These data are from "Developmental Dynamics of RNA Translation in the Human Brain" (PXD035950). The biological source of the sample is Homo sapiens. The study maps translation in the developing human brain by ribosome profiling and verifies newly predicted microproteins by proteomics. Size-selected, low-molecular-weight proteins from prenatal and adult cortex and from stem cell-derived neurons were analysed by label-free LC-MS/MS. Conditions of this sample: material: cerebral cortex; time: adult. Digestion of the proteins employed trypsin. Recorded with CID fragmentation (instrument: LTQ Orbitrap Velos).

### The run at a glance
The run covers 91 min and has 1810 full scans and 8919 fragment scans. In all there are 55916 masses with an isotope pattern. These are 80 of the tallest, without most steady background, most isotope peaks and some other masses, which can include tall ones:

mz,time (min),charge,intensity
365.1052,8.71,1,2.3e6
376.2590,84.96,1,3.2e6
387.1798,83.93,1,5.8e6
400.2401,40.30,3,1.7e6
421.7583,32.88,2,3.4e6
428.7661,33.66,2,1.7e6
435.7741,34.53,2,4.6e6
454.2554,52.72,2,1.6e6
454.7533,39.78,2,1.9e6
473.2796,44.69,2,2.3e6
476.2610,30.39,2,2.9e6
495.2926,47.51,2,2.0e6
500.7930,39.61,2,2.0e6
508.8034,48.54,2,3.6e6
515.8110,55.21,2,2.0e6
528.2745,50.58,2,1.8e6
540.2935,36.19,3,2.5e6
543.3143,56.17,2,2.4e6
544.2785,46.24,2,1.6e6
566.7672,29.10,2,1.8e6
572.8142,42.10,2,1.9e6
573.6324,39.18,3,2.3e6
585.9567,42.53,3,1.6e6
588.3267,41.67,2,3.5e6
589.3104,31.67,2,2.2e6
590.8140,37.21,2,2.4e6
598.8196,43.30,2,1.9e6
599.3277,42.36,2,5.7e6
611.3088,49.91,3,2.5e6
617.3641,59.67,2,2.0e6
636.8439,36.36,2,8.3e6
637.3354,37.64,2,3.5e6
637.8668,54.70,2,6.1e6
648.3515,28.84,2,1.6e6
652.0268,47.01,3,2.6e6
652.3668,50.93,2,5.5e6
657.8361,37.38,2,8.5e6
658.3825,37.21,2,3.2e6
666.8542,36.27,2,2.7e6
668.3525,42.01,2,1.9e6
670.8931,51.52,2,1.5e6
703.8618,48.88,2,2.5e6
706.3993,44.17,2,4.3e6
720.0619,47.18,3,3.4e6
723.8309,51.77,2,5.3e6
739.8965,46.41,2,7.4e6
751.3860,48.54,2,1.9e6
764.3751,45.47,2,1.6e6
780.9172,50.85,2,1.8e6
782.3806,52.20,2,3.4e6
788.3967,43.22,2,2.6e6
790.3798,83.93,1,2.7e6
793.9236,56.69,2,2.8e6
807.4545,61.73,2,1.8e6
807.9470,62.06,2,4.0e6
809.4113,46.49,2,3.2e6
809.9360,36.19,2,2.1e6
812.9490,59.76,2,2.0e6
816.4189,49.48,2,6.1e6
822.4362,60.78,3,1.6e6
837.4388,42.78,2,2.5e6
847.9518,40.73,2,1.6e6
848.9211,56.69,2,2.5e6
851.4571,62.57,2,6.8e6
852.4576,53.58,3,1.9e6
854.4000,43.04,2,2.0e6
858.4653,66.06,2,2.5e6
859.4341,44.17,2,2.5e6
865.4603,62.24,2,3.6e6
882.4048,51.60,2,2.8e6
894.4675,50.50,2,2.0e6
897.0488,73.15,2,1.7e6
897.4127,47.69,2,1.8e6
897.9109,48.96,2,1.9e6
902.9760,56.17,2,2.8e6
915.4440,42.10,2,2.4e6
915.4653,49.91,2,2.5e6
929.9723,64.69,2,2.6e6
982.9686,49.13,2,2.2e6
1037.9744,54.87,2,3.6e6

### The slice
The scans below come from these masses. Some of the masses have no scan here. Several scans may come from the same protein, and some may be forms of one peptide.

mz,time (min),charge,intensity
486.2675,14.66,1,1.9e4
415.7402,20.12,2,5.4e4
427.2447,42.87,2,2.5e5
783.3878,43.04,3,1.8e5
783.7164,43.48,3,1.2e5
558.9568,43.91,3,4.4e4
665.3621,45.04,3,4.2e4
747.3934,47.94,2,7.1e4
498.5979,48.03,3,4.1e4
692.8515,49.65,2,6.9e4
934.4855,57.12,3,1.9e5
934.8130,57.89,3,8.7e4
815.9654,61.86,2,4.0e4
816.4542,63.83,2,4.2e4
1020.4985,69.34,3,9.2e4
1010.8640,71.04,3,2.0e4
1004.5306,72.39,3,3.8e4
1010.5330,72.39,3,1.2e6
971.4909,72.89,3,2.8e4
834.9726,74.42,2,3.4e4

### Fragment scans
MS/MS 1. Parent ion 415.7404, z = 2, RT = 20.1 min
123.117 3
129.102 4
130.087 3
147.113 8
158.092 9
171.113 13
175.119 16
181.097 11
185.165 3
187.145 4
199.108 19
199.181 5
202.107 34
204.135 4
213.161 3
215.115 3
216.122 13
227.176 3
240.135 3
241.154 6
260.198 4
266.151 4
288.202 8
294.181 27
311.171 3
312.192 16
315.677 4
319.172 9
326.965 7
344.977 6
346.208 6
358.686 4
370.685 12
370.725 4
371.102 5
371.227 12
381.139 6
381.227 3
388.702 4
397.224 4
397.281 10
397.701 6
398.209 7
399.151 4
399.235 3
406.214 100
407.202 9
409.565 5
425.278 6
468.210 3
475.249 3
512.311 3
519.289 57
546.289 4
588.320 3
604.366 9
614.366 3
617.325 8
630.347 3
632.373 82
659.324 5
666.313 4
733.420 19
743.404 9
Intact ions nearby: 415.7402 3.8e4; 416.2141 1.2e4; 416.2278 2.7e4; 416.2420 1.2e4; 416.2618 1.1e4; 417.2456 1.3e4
Peptide: PTLLSSGR 0.99
Ions assigned: 632.373 = y6; 519.289 = y5; 294.181 = b3-H2O; 199.108 = b2; 733.420 = y7; 312.192 = b3; 175.119 = y1; 171.113 = a2; 181.097 = b2-H2O; 397.281 = a4; 158.092 = y1-NH3; 319.172 = y3; 425.278 = b4; 199.181 = LL-CO internal; 512.311 = b5; 227.176 = LL internal; 614.366 = y6-H2O; 215.115 = y2-NH3

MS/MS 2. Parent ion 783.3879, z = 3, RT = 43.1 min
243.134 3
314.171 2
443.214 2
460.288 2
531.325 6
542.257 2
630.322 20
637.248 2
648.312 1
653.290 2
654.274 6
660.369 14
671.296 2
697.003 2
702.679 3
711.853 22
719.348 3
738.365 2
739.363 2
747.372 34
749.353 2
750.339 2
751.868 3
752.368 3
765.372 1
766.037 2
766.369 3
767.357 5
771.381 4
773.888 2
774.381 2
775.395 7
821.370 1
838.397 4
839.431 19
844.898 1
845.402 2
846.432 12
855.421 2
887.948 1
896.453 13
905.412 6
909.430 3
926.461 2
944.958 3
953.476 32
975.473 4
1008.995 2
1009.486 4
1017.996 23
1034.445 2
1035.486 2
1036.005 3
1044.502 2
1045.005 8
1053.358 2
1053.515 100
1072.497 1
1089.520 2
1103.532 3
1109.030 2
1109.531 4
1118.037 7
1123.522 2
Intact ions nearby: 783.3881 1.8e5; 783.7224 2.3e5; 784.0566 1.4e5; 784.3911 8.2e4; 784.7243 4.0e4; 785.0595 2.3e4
Peptide: LEAENNLAAYRQEADEATLAR 0.99
Ions assigned: 1053.515 = y19²⁺; 747.372 = y13²⁺; 953.476 = y17²⁺; 1017.996 = y18²⁺; 711.853 = y12²⁺; 630.322 = y11²⁺; 839.431 = y15²⁺; 660.369 = y6; 896.453 = y16²⁺; 846.432 = y8; 1045.005 = y19-NH3²⁺; 775.395 = y7; 1118.037 = y20²⁺; 531.325 = y5; 654.274 = b6-NH3; 767.357 = b7-NH3; 975.473 = y9; 1009.486 = y18-NH3²⁺; 1109.531 = y20-NH3²⁺; 838.397 = b8-NH3; 702.679 = y19³⁺; 243.134 = b2; 1103.532 = y10; 752.368 = b13²⁺ isotope; 944.958 = y17-NH3²⁺; 766.369 = b7-H2O; 751.868 = b13²⁺; 460.288 = y4; 653.290 = b6-H2O; 1008.995 = y18-H2O²⁺; 774.381 = y14-NH3²⁺; 1089.520 = b10; 926.461 = b9; 1109.030 = y20-H2O²⁺; 314.171 = b3; 855.421 = b8; 1044.502 = y19-H2O²⁺; 443.214 = b4; 845.402 = b15²⁺ isotope; 773.888 = y14-H2O²⁺; 671.296 = b6; 738.365 = y13-H2O²⁺; 844.898 = b15²⁺; 1072.497 = b10-NH3; 887.948 = y16-NH3²⁺

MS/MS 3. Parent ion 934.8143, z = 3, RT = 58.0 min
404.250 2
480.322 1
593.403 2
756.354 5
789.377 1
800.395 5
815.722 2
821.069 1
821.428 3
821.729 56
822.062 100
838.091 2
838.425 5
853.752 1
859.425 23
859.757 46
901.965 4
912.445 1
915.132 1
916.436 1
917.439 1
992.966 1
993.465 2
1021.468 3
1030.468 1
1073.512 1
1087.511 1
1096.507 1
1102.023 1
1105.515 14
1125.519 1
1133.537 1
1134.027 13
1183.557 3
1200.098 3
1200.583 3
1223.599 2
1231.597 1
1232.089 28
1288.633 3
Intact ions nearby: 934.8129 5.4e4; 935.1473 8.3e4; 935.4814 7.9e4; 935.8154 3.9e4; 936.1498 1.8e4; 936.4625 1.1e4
Peptide: LILPVGPAGGN[+0.9840]Q[+0.9840]M[+15.9949]LEQYDKLQDGSIK 0.15; LILPVGPAGGN[+0.9840]QM[+15.9949]LEQ[+0.9840]YDKLQDGSIK 0.15; LILPVGPAGGN[+0.9840]QM[+15.9949]LEQYDKLQ[+0.9840]DGSIK 0.15; LILPVGPAGGNQ[+0.9840]M[+15.9949]LEQ[+0.9840]YDKLQDGSIK 0.15
Ions assigned, taking the likeliest candidate: 822.062 = y23³⁺ isotope; 821.729 = y23³⁺; 859.757 = y24³⁺ isotope; 1232.089 = y23²⁺; 859.425 = y24³⁺; 1105.515 = y20²⁺; 1134.027 = y21²⁺; 1021.468 = y18²⁺; 1183.557 = y22²⁺; 1288.633 = y24²⁺; 1200.098 = b22²⁺; 993.465 = y17²⁺ isotope; 593.403 = b6; 404.250 = y4; 992.966 = y17²⁺; 1073.512 = y20-CH4SO²⁺; 1125.519 = y21-NH3²⁺; 1102.023 = y21-CH4SO²⁺; 1096.507 = y20-H2O²⁺

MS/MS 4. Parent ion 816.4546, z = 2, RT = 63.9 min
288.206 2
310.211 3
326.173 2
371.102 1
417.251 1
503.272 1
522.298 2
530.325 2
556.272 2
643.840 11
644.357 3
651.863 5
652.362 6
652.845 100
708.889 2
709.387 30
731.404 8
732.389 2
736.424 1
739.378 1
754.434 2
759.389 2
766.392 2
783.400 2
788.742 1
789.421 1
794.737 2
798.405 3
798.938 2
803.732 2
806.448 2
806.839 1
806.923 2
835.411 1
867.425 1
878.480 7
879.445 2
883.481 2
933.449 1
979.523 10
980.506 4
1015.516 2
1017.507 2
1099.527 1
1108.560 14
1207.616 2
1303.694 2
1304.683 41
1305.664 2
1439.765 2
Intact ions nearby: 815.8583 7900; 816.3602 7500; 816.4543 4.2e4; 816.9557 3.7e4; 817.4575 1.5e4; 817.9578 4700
Peptide: ITIPVQ[+0.9840]TFSNLQ[+0.9840]IR 0.95
Ions assigned: 652.845 = y11²⁺; 1304.683 = y11; 709.387 = y12²⁺; 1108.560 = y9; 643.840 = y11-H2O²⁺; 979.523 = y8; 731.404 = y6; 878.480 = y7; 310.211 = b3-H2O; 530.325 = y4; 1207.616 = y10; 288.206 = y2; 326.173 = PVQ[+0.9840] internal; 883.481 = b8-H2O; 1439.765 = b13-H2O; 754.434 = b7; 736.424 = b7-H2O; 417.251 = y3

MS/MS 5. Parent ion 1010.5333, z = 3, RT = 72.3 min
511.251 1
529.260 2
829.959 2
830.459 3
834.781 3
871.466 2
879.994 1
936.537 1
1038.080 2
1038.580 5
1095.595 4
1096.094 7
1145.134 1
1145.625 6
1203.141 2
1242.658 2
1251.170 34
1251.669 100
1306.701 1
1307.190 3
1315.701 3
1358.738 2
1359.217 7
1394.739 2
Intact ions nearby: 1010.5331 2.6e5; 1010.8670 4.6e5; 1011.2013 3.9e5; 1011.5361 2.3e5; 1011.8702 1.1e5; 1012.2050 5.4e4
Peptide: ELASQPDVDGFLVGGASLKPEFVDIINAK 0.90
Ions assigned: 1251.669 = y24²⁺ isotope; 1251.170 = y24²⁺; 1096.094 = y21²⁺ isotope; 1145.625 = y10; 1038.580 = y20²⁺ isotope; 1095.595 = y21²⁺; 830.459 = y16²⁺ isotope; 1038.080 = y20²⁺; 1242.658 = y24-NH3²⁺; 829.959 = y16²⁺; 529.260 = b5; 1306.701 = y25-NH3²⁺; 1145.134 = y22²⁺; 511.251 = b5-H2O

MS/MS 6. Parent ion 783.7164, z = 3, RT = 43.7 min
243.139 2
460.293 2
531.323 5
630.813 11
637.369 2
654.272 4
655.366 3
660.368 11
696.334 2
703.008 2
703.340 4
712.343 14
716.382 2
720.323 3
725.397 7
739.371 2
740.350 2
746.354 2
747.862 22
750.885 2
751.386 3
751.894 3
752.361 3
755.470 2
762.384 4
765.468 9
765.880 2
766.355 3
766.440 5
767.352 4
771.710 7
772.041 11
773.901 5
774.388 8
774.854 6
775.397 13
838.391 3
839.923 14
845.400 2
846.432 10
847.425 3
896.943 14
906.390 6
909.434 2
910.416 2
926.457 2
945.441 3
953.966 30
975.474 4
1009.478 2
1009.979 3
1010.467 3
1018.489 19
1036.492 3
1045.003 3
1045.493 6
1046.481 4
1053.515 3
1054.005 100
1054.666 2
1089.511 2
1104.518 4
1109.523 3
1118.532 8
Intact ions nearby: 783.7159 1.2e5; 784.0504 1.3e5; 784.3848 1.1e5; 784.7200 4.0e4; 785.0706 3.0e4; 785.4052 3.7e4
Relative to scan 2, the neutral mass is about 0.99 Da heavier. Recurring here: that scan's b9, b10, y4, y5, y6, y7, y8 and y9. Moved by the same mass, divided by the ion's charge: that scan's b13²⁺ to 752.361, b15²⁺ to 845.400, y10 to 1104.518, y11²⁺ to 630.813, y12²⁺ to 712.343.
Peptide: LEAENNLAAYRQ[+0.9840]EADEATLAR 0.99
Ions assigned: 1054.005 = y19²⁺; 953.966 = y17²⁺; 747.862 = y13²⁺; 1018.489 = y18²⁺; 712.343 = y12²⁺; 896.943 = y16²⁺; 839.923 = y15²⁺; 775.397 = y7; 660.368 = y6; 630.813 = y11²⁺; 846.432 = y8; 1118.532 = y20²⁺; 1045.493 = y19-NH3²⁺; 531.323 = y5; 975.474 = y9; 703.340 = y12-H2O²⁺; 654.272 = b6-NH3; 1104.518 = y10; 767.352 = b7-NH3; 838.391 = b8-NH3; 1045.003 = y19-H2O²⁺; 1009.979 = y18-NH3²⁺; 752.361 = b13²⁺; 945.441 = b17²⁺; 1109.523 = y20-H2O²⁺; 460.293 = y4; 703.008 = y19³⁺; 1089.511 = b10; 909.434 = b9-NH3; 1009.478 = y18-H2O²⁺; 845.400 = b15²⁺; 926.457 = b9

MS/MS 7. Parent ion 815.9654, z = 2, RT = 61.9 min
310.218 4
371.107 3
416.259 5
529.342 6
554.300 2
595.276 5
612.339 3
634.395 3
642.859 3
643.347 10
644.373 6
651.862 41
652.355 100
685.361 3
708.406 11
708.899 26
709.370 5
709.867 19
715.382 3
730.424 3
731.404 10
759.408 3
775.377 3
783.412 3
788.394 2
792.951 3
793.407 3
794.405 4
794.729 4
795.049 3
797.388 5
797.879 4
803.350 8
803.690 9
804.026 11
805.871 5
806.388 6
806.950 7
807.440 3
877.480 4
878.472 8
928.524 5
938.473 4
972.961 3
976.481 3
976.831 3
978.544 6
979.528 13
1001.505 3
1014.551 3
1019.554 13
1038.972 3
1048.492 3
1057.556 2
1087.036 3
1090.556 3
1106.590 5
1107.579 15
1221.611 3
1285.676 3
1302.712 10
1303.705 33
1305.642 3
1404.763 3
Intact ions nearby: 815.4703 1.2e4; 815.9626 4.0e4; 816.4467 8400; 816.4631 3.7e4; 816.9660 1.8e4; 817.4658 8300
Against scan 4, this peptide measures about 0.98 Da lighter. The peaks in common include scan 4's y6, y7 and y8. Moved by the same mass, divided by the ion's charge: that scan's y4 to 529.342, y9 to 1107.579, y11 to 1303.705, y11²⁺ to 652.355, y12²⁺ to 708.899.
Peptide: ITIPVQTFSN[+0.9840]LQIR 0.98
Ions assigned: 652.355 = y11²⁺; 1303.705 = y11; 708.899 = y12²⁺; 1107.579 = y9; 979.528 = y8; 731.404 = y6; 643.347 = y11-H2O²⁺; 878.472 = y7; 806.950 = precursor-H2O²⁺; 644.373 = y5; 529.342 = y4; 416.259 = y3; 310.218 = b3-H2O; 634.395 = b6-H2O; 1090.556 = y9-NH3; 1285.676 = y11-H2O; 807.440 = precursor-NH3²⁺; 759.408 = y13²⁺; 554.300 = y9²⁺

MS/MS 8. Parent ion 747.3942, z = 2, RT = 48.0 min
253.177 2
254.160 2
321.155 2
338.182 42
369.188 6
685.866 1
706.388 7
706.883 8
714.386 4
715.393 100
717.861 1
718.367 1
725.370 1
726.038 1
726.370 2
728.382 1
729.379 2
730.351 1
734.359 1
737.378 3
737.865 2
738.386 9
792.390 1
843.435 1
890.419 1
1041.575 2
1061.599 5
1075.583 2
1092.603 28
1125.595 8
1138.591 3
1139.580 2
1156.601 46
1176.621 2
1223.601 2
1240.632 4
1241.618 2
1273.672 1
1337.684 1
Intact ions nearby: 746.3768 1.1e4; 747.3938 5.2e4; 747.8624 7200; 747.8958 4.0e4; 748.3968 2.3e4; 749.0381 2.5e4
Peptide: RPDLLTM[+15.9949]VVDYR 0.99
Ions assigned: 715.393 = precursor-CH4SO²⁺; 1156.601 = b10; 338.182 = y2; 1092.603 = b10-CH4SO; 738.386 = precursor-H2O²⁺; 1125.595 = y9; 369.188 = b3; 1061.599 = y9-CH4SO; 1240.632 = y10; 1138.591 = b10-H2O; 1139.580 = b10-NH3; 1176.621 = y10-CH4SO; 254.160 = b2; 1041.575 = b9; 321.155 = y2-NH3; 1223.601 = y10-NH3; 1337.684 = y11; 1273.672 = y11-CH4SO; 843.435 = b7

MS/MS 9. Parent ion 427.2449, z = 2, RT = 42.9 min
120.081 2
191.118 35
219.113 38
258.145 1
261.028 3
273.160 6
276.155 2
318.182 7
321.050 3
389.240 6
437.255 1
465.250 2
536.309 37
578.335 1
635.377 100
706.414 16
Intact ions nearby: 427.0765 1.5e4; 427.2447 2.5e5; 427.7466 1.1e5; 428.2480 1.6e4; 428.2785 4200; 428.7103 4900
Peptide: FAVFIEK 0.99
Ions assigned: 635.377 = y5; 219.113 = b2; 536.309 = y4; 191.118 = a2; 706.414 = y6; 318.182 = b3; 389.240 = y3; 276.155 = y2; 120.081 = imm(F); 465.250 = b4; 258.145 = y2-H2O; 437.255 = a4; 578.335 = b5

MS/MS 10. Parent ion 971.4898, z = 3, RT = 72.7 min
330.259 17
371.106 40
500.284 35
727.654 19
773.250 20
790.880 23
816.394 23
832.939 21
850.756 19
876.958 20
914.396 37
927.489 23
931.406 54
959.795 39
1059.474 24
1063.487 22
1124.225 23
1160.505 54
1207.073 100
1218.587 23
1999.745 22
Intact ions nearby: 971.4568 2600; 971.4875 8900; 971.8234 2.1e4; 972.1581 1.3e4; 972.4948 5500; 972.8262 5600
Peptide: KPSETQELVQ[+0.9840]QVLSLATQDSDNPDLR 0.20; KPSETQELVQQ[+0.9840]VLSLATQDSDNPDLR 0.20; KPSETQ[+0.9840]ELVQQVLSLATQDSDNPDLR 0.15
Ions assigned, taking the likeliest candidate: 1207.073 = b22²⁺; 931.406 = y8; 1160.505 = y10; 914.396 = y8-NH3; 500.284 = y4; 1059.474 = y9; 927.489 = b17²⁺; 816.394 = y7; 832.939 = b15-NH3²⁺; 876.958 = b16²⁺

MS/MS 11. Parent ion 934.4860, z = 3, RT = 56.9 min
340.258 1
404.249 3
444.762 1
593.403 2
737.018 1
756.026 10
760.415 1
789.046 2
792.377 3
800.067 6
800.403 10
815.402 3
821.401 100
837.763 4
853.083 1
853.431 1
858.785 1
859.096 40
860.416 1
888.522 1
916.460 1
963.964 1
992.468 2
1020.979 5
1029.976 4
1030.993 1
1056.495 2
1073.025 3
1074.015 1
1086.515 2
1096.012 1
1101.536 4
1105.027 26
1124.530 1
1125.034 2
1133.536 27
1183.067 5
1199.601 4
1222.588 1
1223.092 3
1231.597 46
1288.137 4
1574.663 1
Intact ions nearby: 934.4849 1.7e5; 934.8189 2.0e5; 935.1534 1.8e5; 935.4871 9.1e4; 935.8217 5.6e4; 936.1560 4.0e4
Peptide: LILPVGPAGGN[+0.9840]QM[+15.9949]LEQYDKLQDGSIK 0.35; LILPVGPAGGNQ[+0.9840]M[+15.9949]LEQYDKLQDGSIK 0.25; LILPVGPAGGNQM[+15.9949]LEQ[+0.9840]YDKLQDGSIK 0.25
Ions assigned, taking the likeliest candidate: 821.401 = y23³⁺; 1231.597 = y23²⁺; 859.096 = y24³⁺; 1133.536 = y21²⁺; 1105.027 = y20²⁺; 1183.067 = y22²⁺; 1020.979 = y18²⁺; 1288.137 = y24²⁺; 1101.536 = y21-CH4SO²⁺; 1199.601 = b22²⁺; 404.249 = y4; 1223.092 = y23-NH3²⁺; 1073.025 = y20-CH4SO²⁺; 593.403 = b6; 992.468 = y17²⁺; 1125.034 = y21-NH3²⁺; 1056.495 = y19²⁺; 1222.588 = y23-H2O²⁺; 1124.530 = y21-H2O²⁺; 888.522 = y8; 444.762 = y8²⁺; 340.258 = b3; 1096.012 = y20-H2O²⁺; 963.964 = y16²⁺; 760.415 = y7

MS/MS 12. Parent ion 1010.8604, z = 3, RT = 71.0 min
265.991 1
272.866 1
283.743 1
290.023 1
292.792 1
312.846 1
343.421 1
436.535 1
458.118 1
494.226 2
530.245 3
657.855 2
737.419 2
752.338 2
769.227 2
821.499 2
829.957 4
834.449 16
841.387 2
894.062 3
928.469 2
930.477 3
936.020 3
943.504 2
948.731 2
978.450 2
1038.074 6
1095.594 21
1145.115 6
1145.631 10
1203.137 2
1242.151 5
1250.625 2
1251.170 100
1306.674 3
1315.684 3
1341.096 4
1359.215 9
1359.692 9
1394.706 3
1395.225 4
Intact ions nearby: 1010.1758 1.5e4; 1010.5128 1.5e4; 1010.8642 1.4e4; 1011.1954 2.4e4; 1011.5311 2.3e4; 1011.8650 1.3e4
Relative to scan 5, this peptide measures about 0.98 Da heavier. Recurring here: that scan's y10, y16²⁺, y20²⁺, y21²⁺, y22²⁺ and y24²⁺. Moved by the same mass: that scan's b5 to 530.245.
Peptide: ELASQ[+0.9840]PDVDGFLVGGASLKPEFVDIINAK 0.90
Ions assigned: 1251.170 = y24²⁺; 1095.594 = y21²⁺; 1145.631 = y10; 1359.215 = y26²⁺; 1038.074 = y20²⁺; 1145.115 = y22²⁺; 1242.151 = y24-H2O²⁺; 829.957 = y16²⁺; 1394.706 = y27²⁺; 530.245 = b5; 1315.684 = y25²⁺; 936.020 = y18²⁺; 1306.674 = y25-H2O²⁺; 737.419 = y13²⁺; 841.387 = b8

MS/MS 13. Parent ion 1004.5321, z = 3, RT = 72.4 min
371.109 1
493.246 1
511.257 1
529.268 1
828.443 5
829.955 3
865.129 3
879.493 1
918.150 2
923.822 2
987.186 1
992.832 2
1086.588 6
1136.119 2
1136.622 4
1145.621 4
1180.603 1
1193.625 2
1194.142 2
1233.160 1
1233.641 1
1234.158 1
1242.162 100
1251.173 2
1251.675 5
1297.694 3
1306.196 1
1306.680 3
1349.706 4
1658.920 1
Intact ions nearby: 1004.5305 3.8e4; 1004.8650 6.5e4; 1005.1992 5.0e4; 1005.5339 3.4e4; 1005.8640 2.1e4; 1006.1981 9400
Peptide: ELASQPDVD[-18.0106]GFLVGGASLKPEFVDIINAK 0.35
Ions assigned: 1242.162 = y24²⁺; 1086.588 = y21²⁺; 1136.622 = y22²⁺ isotope; 1349.706 = y26²⁺; 1145.621 = y10; 829.955 = y16²⁺; 1297.694 = y25-NH3²⁺; 1193.625 = y23²⁺; 1136.119 = y22²⁺; 923.822 = y27³⁺; 529.268 = b5; 1233.641 = y24-NH3²⁺; 511.257 = b5-H2O; 1306.196 = y25²⁺; 1658.920 = y16; 1233.160 = y24-H2O²⁺; 879.493 = y17²⁺

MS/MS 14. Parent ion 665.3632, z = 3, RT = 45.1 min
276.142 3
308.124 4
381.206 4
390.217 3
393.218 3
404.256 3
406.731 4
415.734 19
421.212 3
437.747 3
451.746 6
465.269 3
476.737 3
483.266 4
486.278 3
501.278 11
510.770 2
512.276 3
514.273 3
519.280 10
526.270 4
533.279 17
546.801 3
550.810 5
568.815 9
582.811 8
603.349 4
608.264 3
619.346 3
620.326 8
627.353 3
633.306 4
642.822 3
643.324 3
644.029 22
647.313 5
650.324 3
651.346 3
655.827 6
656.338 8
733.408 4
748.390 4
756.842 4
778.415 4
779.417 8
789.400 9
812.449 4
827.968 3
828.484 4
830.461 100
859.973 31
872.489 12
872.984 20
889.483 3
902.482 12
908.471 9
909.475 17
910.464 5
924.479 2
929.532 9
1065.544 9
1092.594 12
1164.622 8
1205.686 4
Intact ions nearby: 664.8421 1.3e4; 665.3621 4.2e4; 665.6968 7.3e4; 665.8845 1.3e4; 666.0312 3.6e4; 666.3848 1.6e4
Peptide: M[+15.9949]KPLM[+15.9949]GVIYVPLTDKEK 0.99
Ions assigned: 830.461 = y7; 859.973 = b15²⁺; 644.029 = precursor-CH4SO³⁺; 415.734 = y7²⁺; 533.279 = b9²⁺; 1092.594 = y9; 902.482 = b8; 519.280 = y4; 789.400 = b7; 929.532 = y8; 1065.544 = b9; 1164.622 = b10; 620.326 = y5; 582.811 = b10²⁺; 451.746 = b8²⁺; 733.408 = y6; 1205.686 = y10; 812.449 = y7-H2O; 406.731 = y7-H2O²⁺; 603.349 = y10²⁺; 633.306 = b5; 465.269 = y8²⁺; 514.273 = PLM[+15.9949]GV internal; 276.142 = b2; 546.801 = y9²⁺; 627.353 = PLM[+15.9949]GVI internal; 486.278 = b4; 404.256 = y3; 924.479 = b16²⁺

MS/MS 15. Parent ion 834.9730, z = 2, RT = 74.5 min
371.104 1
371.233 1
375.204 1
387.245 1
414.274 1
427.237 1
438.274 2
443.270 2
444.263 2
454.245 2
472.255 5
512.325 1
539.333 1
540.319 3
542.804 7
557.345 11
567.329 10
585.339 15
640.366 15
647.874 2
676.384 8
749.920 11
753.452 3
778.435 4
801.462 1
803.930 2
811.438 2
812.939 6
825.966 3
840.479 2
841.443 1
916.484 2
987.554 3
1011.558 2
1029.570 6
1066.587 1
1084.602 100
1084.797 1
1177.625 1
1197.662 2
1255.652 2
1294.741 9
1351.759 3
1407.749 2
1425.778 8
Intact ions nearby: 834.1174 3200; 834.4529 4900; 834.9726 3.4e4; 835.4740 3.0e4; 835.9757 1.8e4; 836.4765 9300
Peptide: IGFGPIPFSLPEGLPK 0.99
Ions assigned: 1084.602 = y10; 585.339 = b6; 640.366 = y6; 557.345 = a6; 749.920 = y14²⁺; 567.329 = b6-H2O; 1294.741 = y12; 1425.778 = b14; 676.384 = y13²⁺; 542.804 = y10²⁺; 1029.570 = b10; 472.255 = b5; 778.435 = y15²⁺; 987.554 = y9; 1351.759 = y13; 825.966 = precursor-H2O²⁺; 753.452 = y7; 647.874 = y12²⁺; 916.484 = b9; 444.263 = a5; 1407.749 = b14-H2O; 1011.558 = b10-H2O; 840.479 = y8; 454.245 = b5-H2O; 1066.587 = y10-H2O; 375.204 = b4; 414.274 = y4

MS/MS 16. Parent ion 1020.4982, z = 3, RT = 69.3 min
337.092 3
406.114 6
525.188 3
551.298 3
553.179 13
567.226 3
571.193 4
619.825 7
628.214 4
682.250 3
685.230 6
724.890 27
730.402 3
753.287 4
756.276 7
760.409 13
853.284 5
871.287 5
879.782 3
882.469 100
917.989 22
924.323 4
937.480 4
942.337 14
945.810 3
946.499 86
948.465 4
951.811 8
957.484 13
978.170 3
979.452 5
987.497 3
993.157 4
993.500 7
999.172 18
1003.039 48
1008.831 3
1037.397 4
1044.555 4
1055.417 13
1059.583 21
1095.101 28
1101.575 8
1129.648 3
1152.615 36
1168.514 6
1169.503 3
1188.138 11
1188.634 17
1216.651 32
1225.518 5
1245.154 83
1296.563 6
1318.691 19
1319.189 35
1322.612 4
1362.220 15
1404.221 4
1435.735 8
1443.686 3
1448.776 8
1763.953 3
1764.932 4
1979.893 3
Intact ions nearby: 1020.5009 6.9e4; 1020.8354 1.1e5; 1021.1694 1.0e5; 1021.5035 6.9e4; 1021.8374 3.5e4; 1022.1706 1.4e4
Peptide: [+42.0106]-M[+15.9949]M[+15.9949]SFGGADALLGAPFAPLHGGGSLHYALAR 0.99
Ions assigned: 882.469 = y17²⁺; 946.499 = y19²⁺; 1245.154 = y26²⁺; 1003.039 = y20²⁺; 1152.615 = y23²⁺; 1319.189 = y27²⁺ isotope; 1216.651 = y25²⁺; 1095.101 = y22²⁺; 724.890 = y14²⁺; 917.989 = y18²⁺; 1059.583 = y21²⁺; 1318.691 = y27²⁺; 999.172 = precursor-CH4SO³⁺; 1188.634 = y24²⁺ isotope; 1362.220 = y28²⁺; 942.337 = b9; 1055.417 = b10; 760.409 = y15²⁺; 553.179 = b4-H2O; 957.484 = y29³⁺; 1188.138 = y24²⁺; 1101.575 = y11; 1435.735 = y29²⁺; 1448.776 = y14; 756.276 = b7; 619.825 = y12²⁺; 1168.514 = b11; 685.230 = b6; 1296.563 = b13; 406.114 = b3-H2O; 1225.518 = b12; 853.284 = b8-H2O; 871.287 = b8; 628.214 = b5; 571.193 = b4; 924.323 = b9-H2O; 1044.555 = y10; 1037.397 = b10-H2O; 937.480 = y19-H2O²⁺; 337.092 = b2; 551.298 = y11²⁺; 730.402 = y6; 1763.953 = y17

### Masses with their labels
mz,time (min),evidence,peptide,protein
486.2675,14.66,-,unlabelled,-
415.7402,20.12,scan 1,PTLLSSGR,PCMT1
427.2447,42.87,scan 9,FAVFIEK,INA
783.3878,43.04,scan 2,LEAENNLAAYRQEADEATLAR,GFAP
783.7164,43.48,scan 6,LEAENNLAAYRQ[+0.9840]EADEATLAR,GFAP
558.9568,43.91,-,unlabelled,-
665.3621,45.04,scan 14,M[+15.9949]KPLM[+15.9949]GVIYVPLTDKEK,PCMT1
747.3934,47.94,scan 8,RPDLLTM[+15.9949]VVDYR,PEA15
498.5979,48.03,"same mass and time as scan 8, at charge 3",RPDLLTM[+15.9949]VVDYR,PEA15
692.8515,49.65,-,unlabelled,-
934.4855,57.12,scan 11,LILPVGPAGGN[+0.9840]QM[+15.9949]LEQYDKLQDGSIK (site uncertain),PCMT1
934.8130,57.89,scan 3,LILPVGPAGGN[+0.9840]Q[+0.9840]M[+15.9949]LEQYDKLQDGSIK (only a guess),"PCMT1, if the peptide is right"
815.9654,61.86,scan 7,ITIPVQTFSN[+0.9840]LQIR,GFAP
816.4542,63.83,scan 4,ITIPVQ[+0.9840]TFSNLQ[+0.9840]IR,GFAP
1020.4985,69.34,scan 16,[+42.0106]-M[+15.9949]M[+15.9949]SFGGADALLGAPFAPLHGGGSLHYALAR,NEFH
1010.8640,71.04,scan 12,ELASQ[+0.9840]PDVDGFLVGGASLKPEFVDIINAK,TPI1
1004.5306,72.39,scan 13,ELASQPDVD[-18.0106]GFLVGGASLKPEFVDIINAK (only a guess),"TPI1, if the peptide is right"
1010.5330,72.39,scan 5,ELASQPDVDGFLVGGASLKPEFVDIINAK,TPI1
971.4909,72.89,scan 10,KPSETQELVQ[+0.9840]QVLSLATQDSDNPDLR (only a guess),"AP2B1, if the peptide is right"
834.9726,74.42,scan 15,IGFGPIPFSLPEGLPK,NEFH

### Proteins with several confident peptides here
- Scans 1, 11 and 14: 3 peptides of Protein-L-isoaspartate(D-aspartate) O-methyltransferase (PCMT1, P22061). These scans cover residues 128-135 and 179-221 of its 227 residues. Scan 3 may belong here too.
- Scans 2, 4, 6 and 7: 2 peptides of Glial fibrillary acidic protein (GFAP, P14136). These scans cover residues 163-183 and 377-390 of its 432 residues.
- Scans 15 and 16: 2 peptides of Neurofilament heavy polypeptide (NEFH, P12036). These scans cover residues 1-30 and 413-428 of its 1020 residues.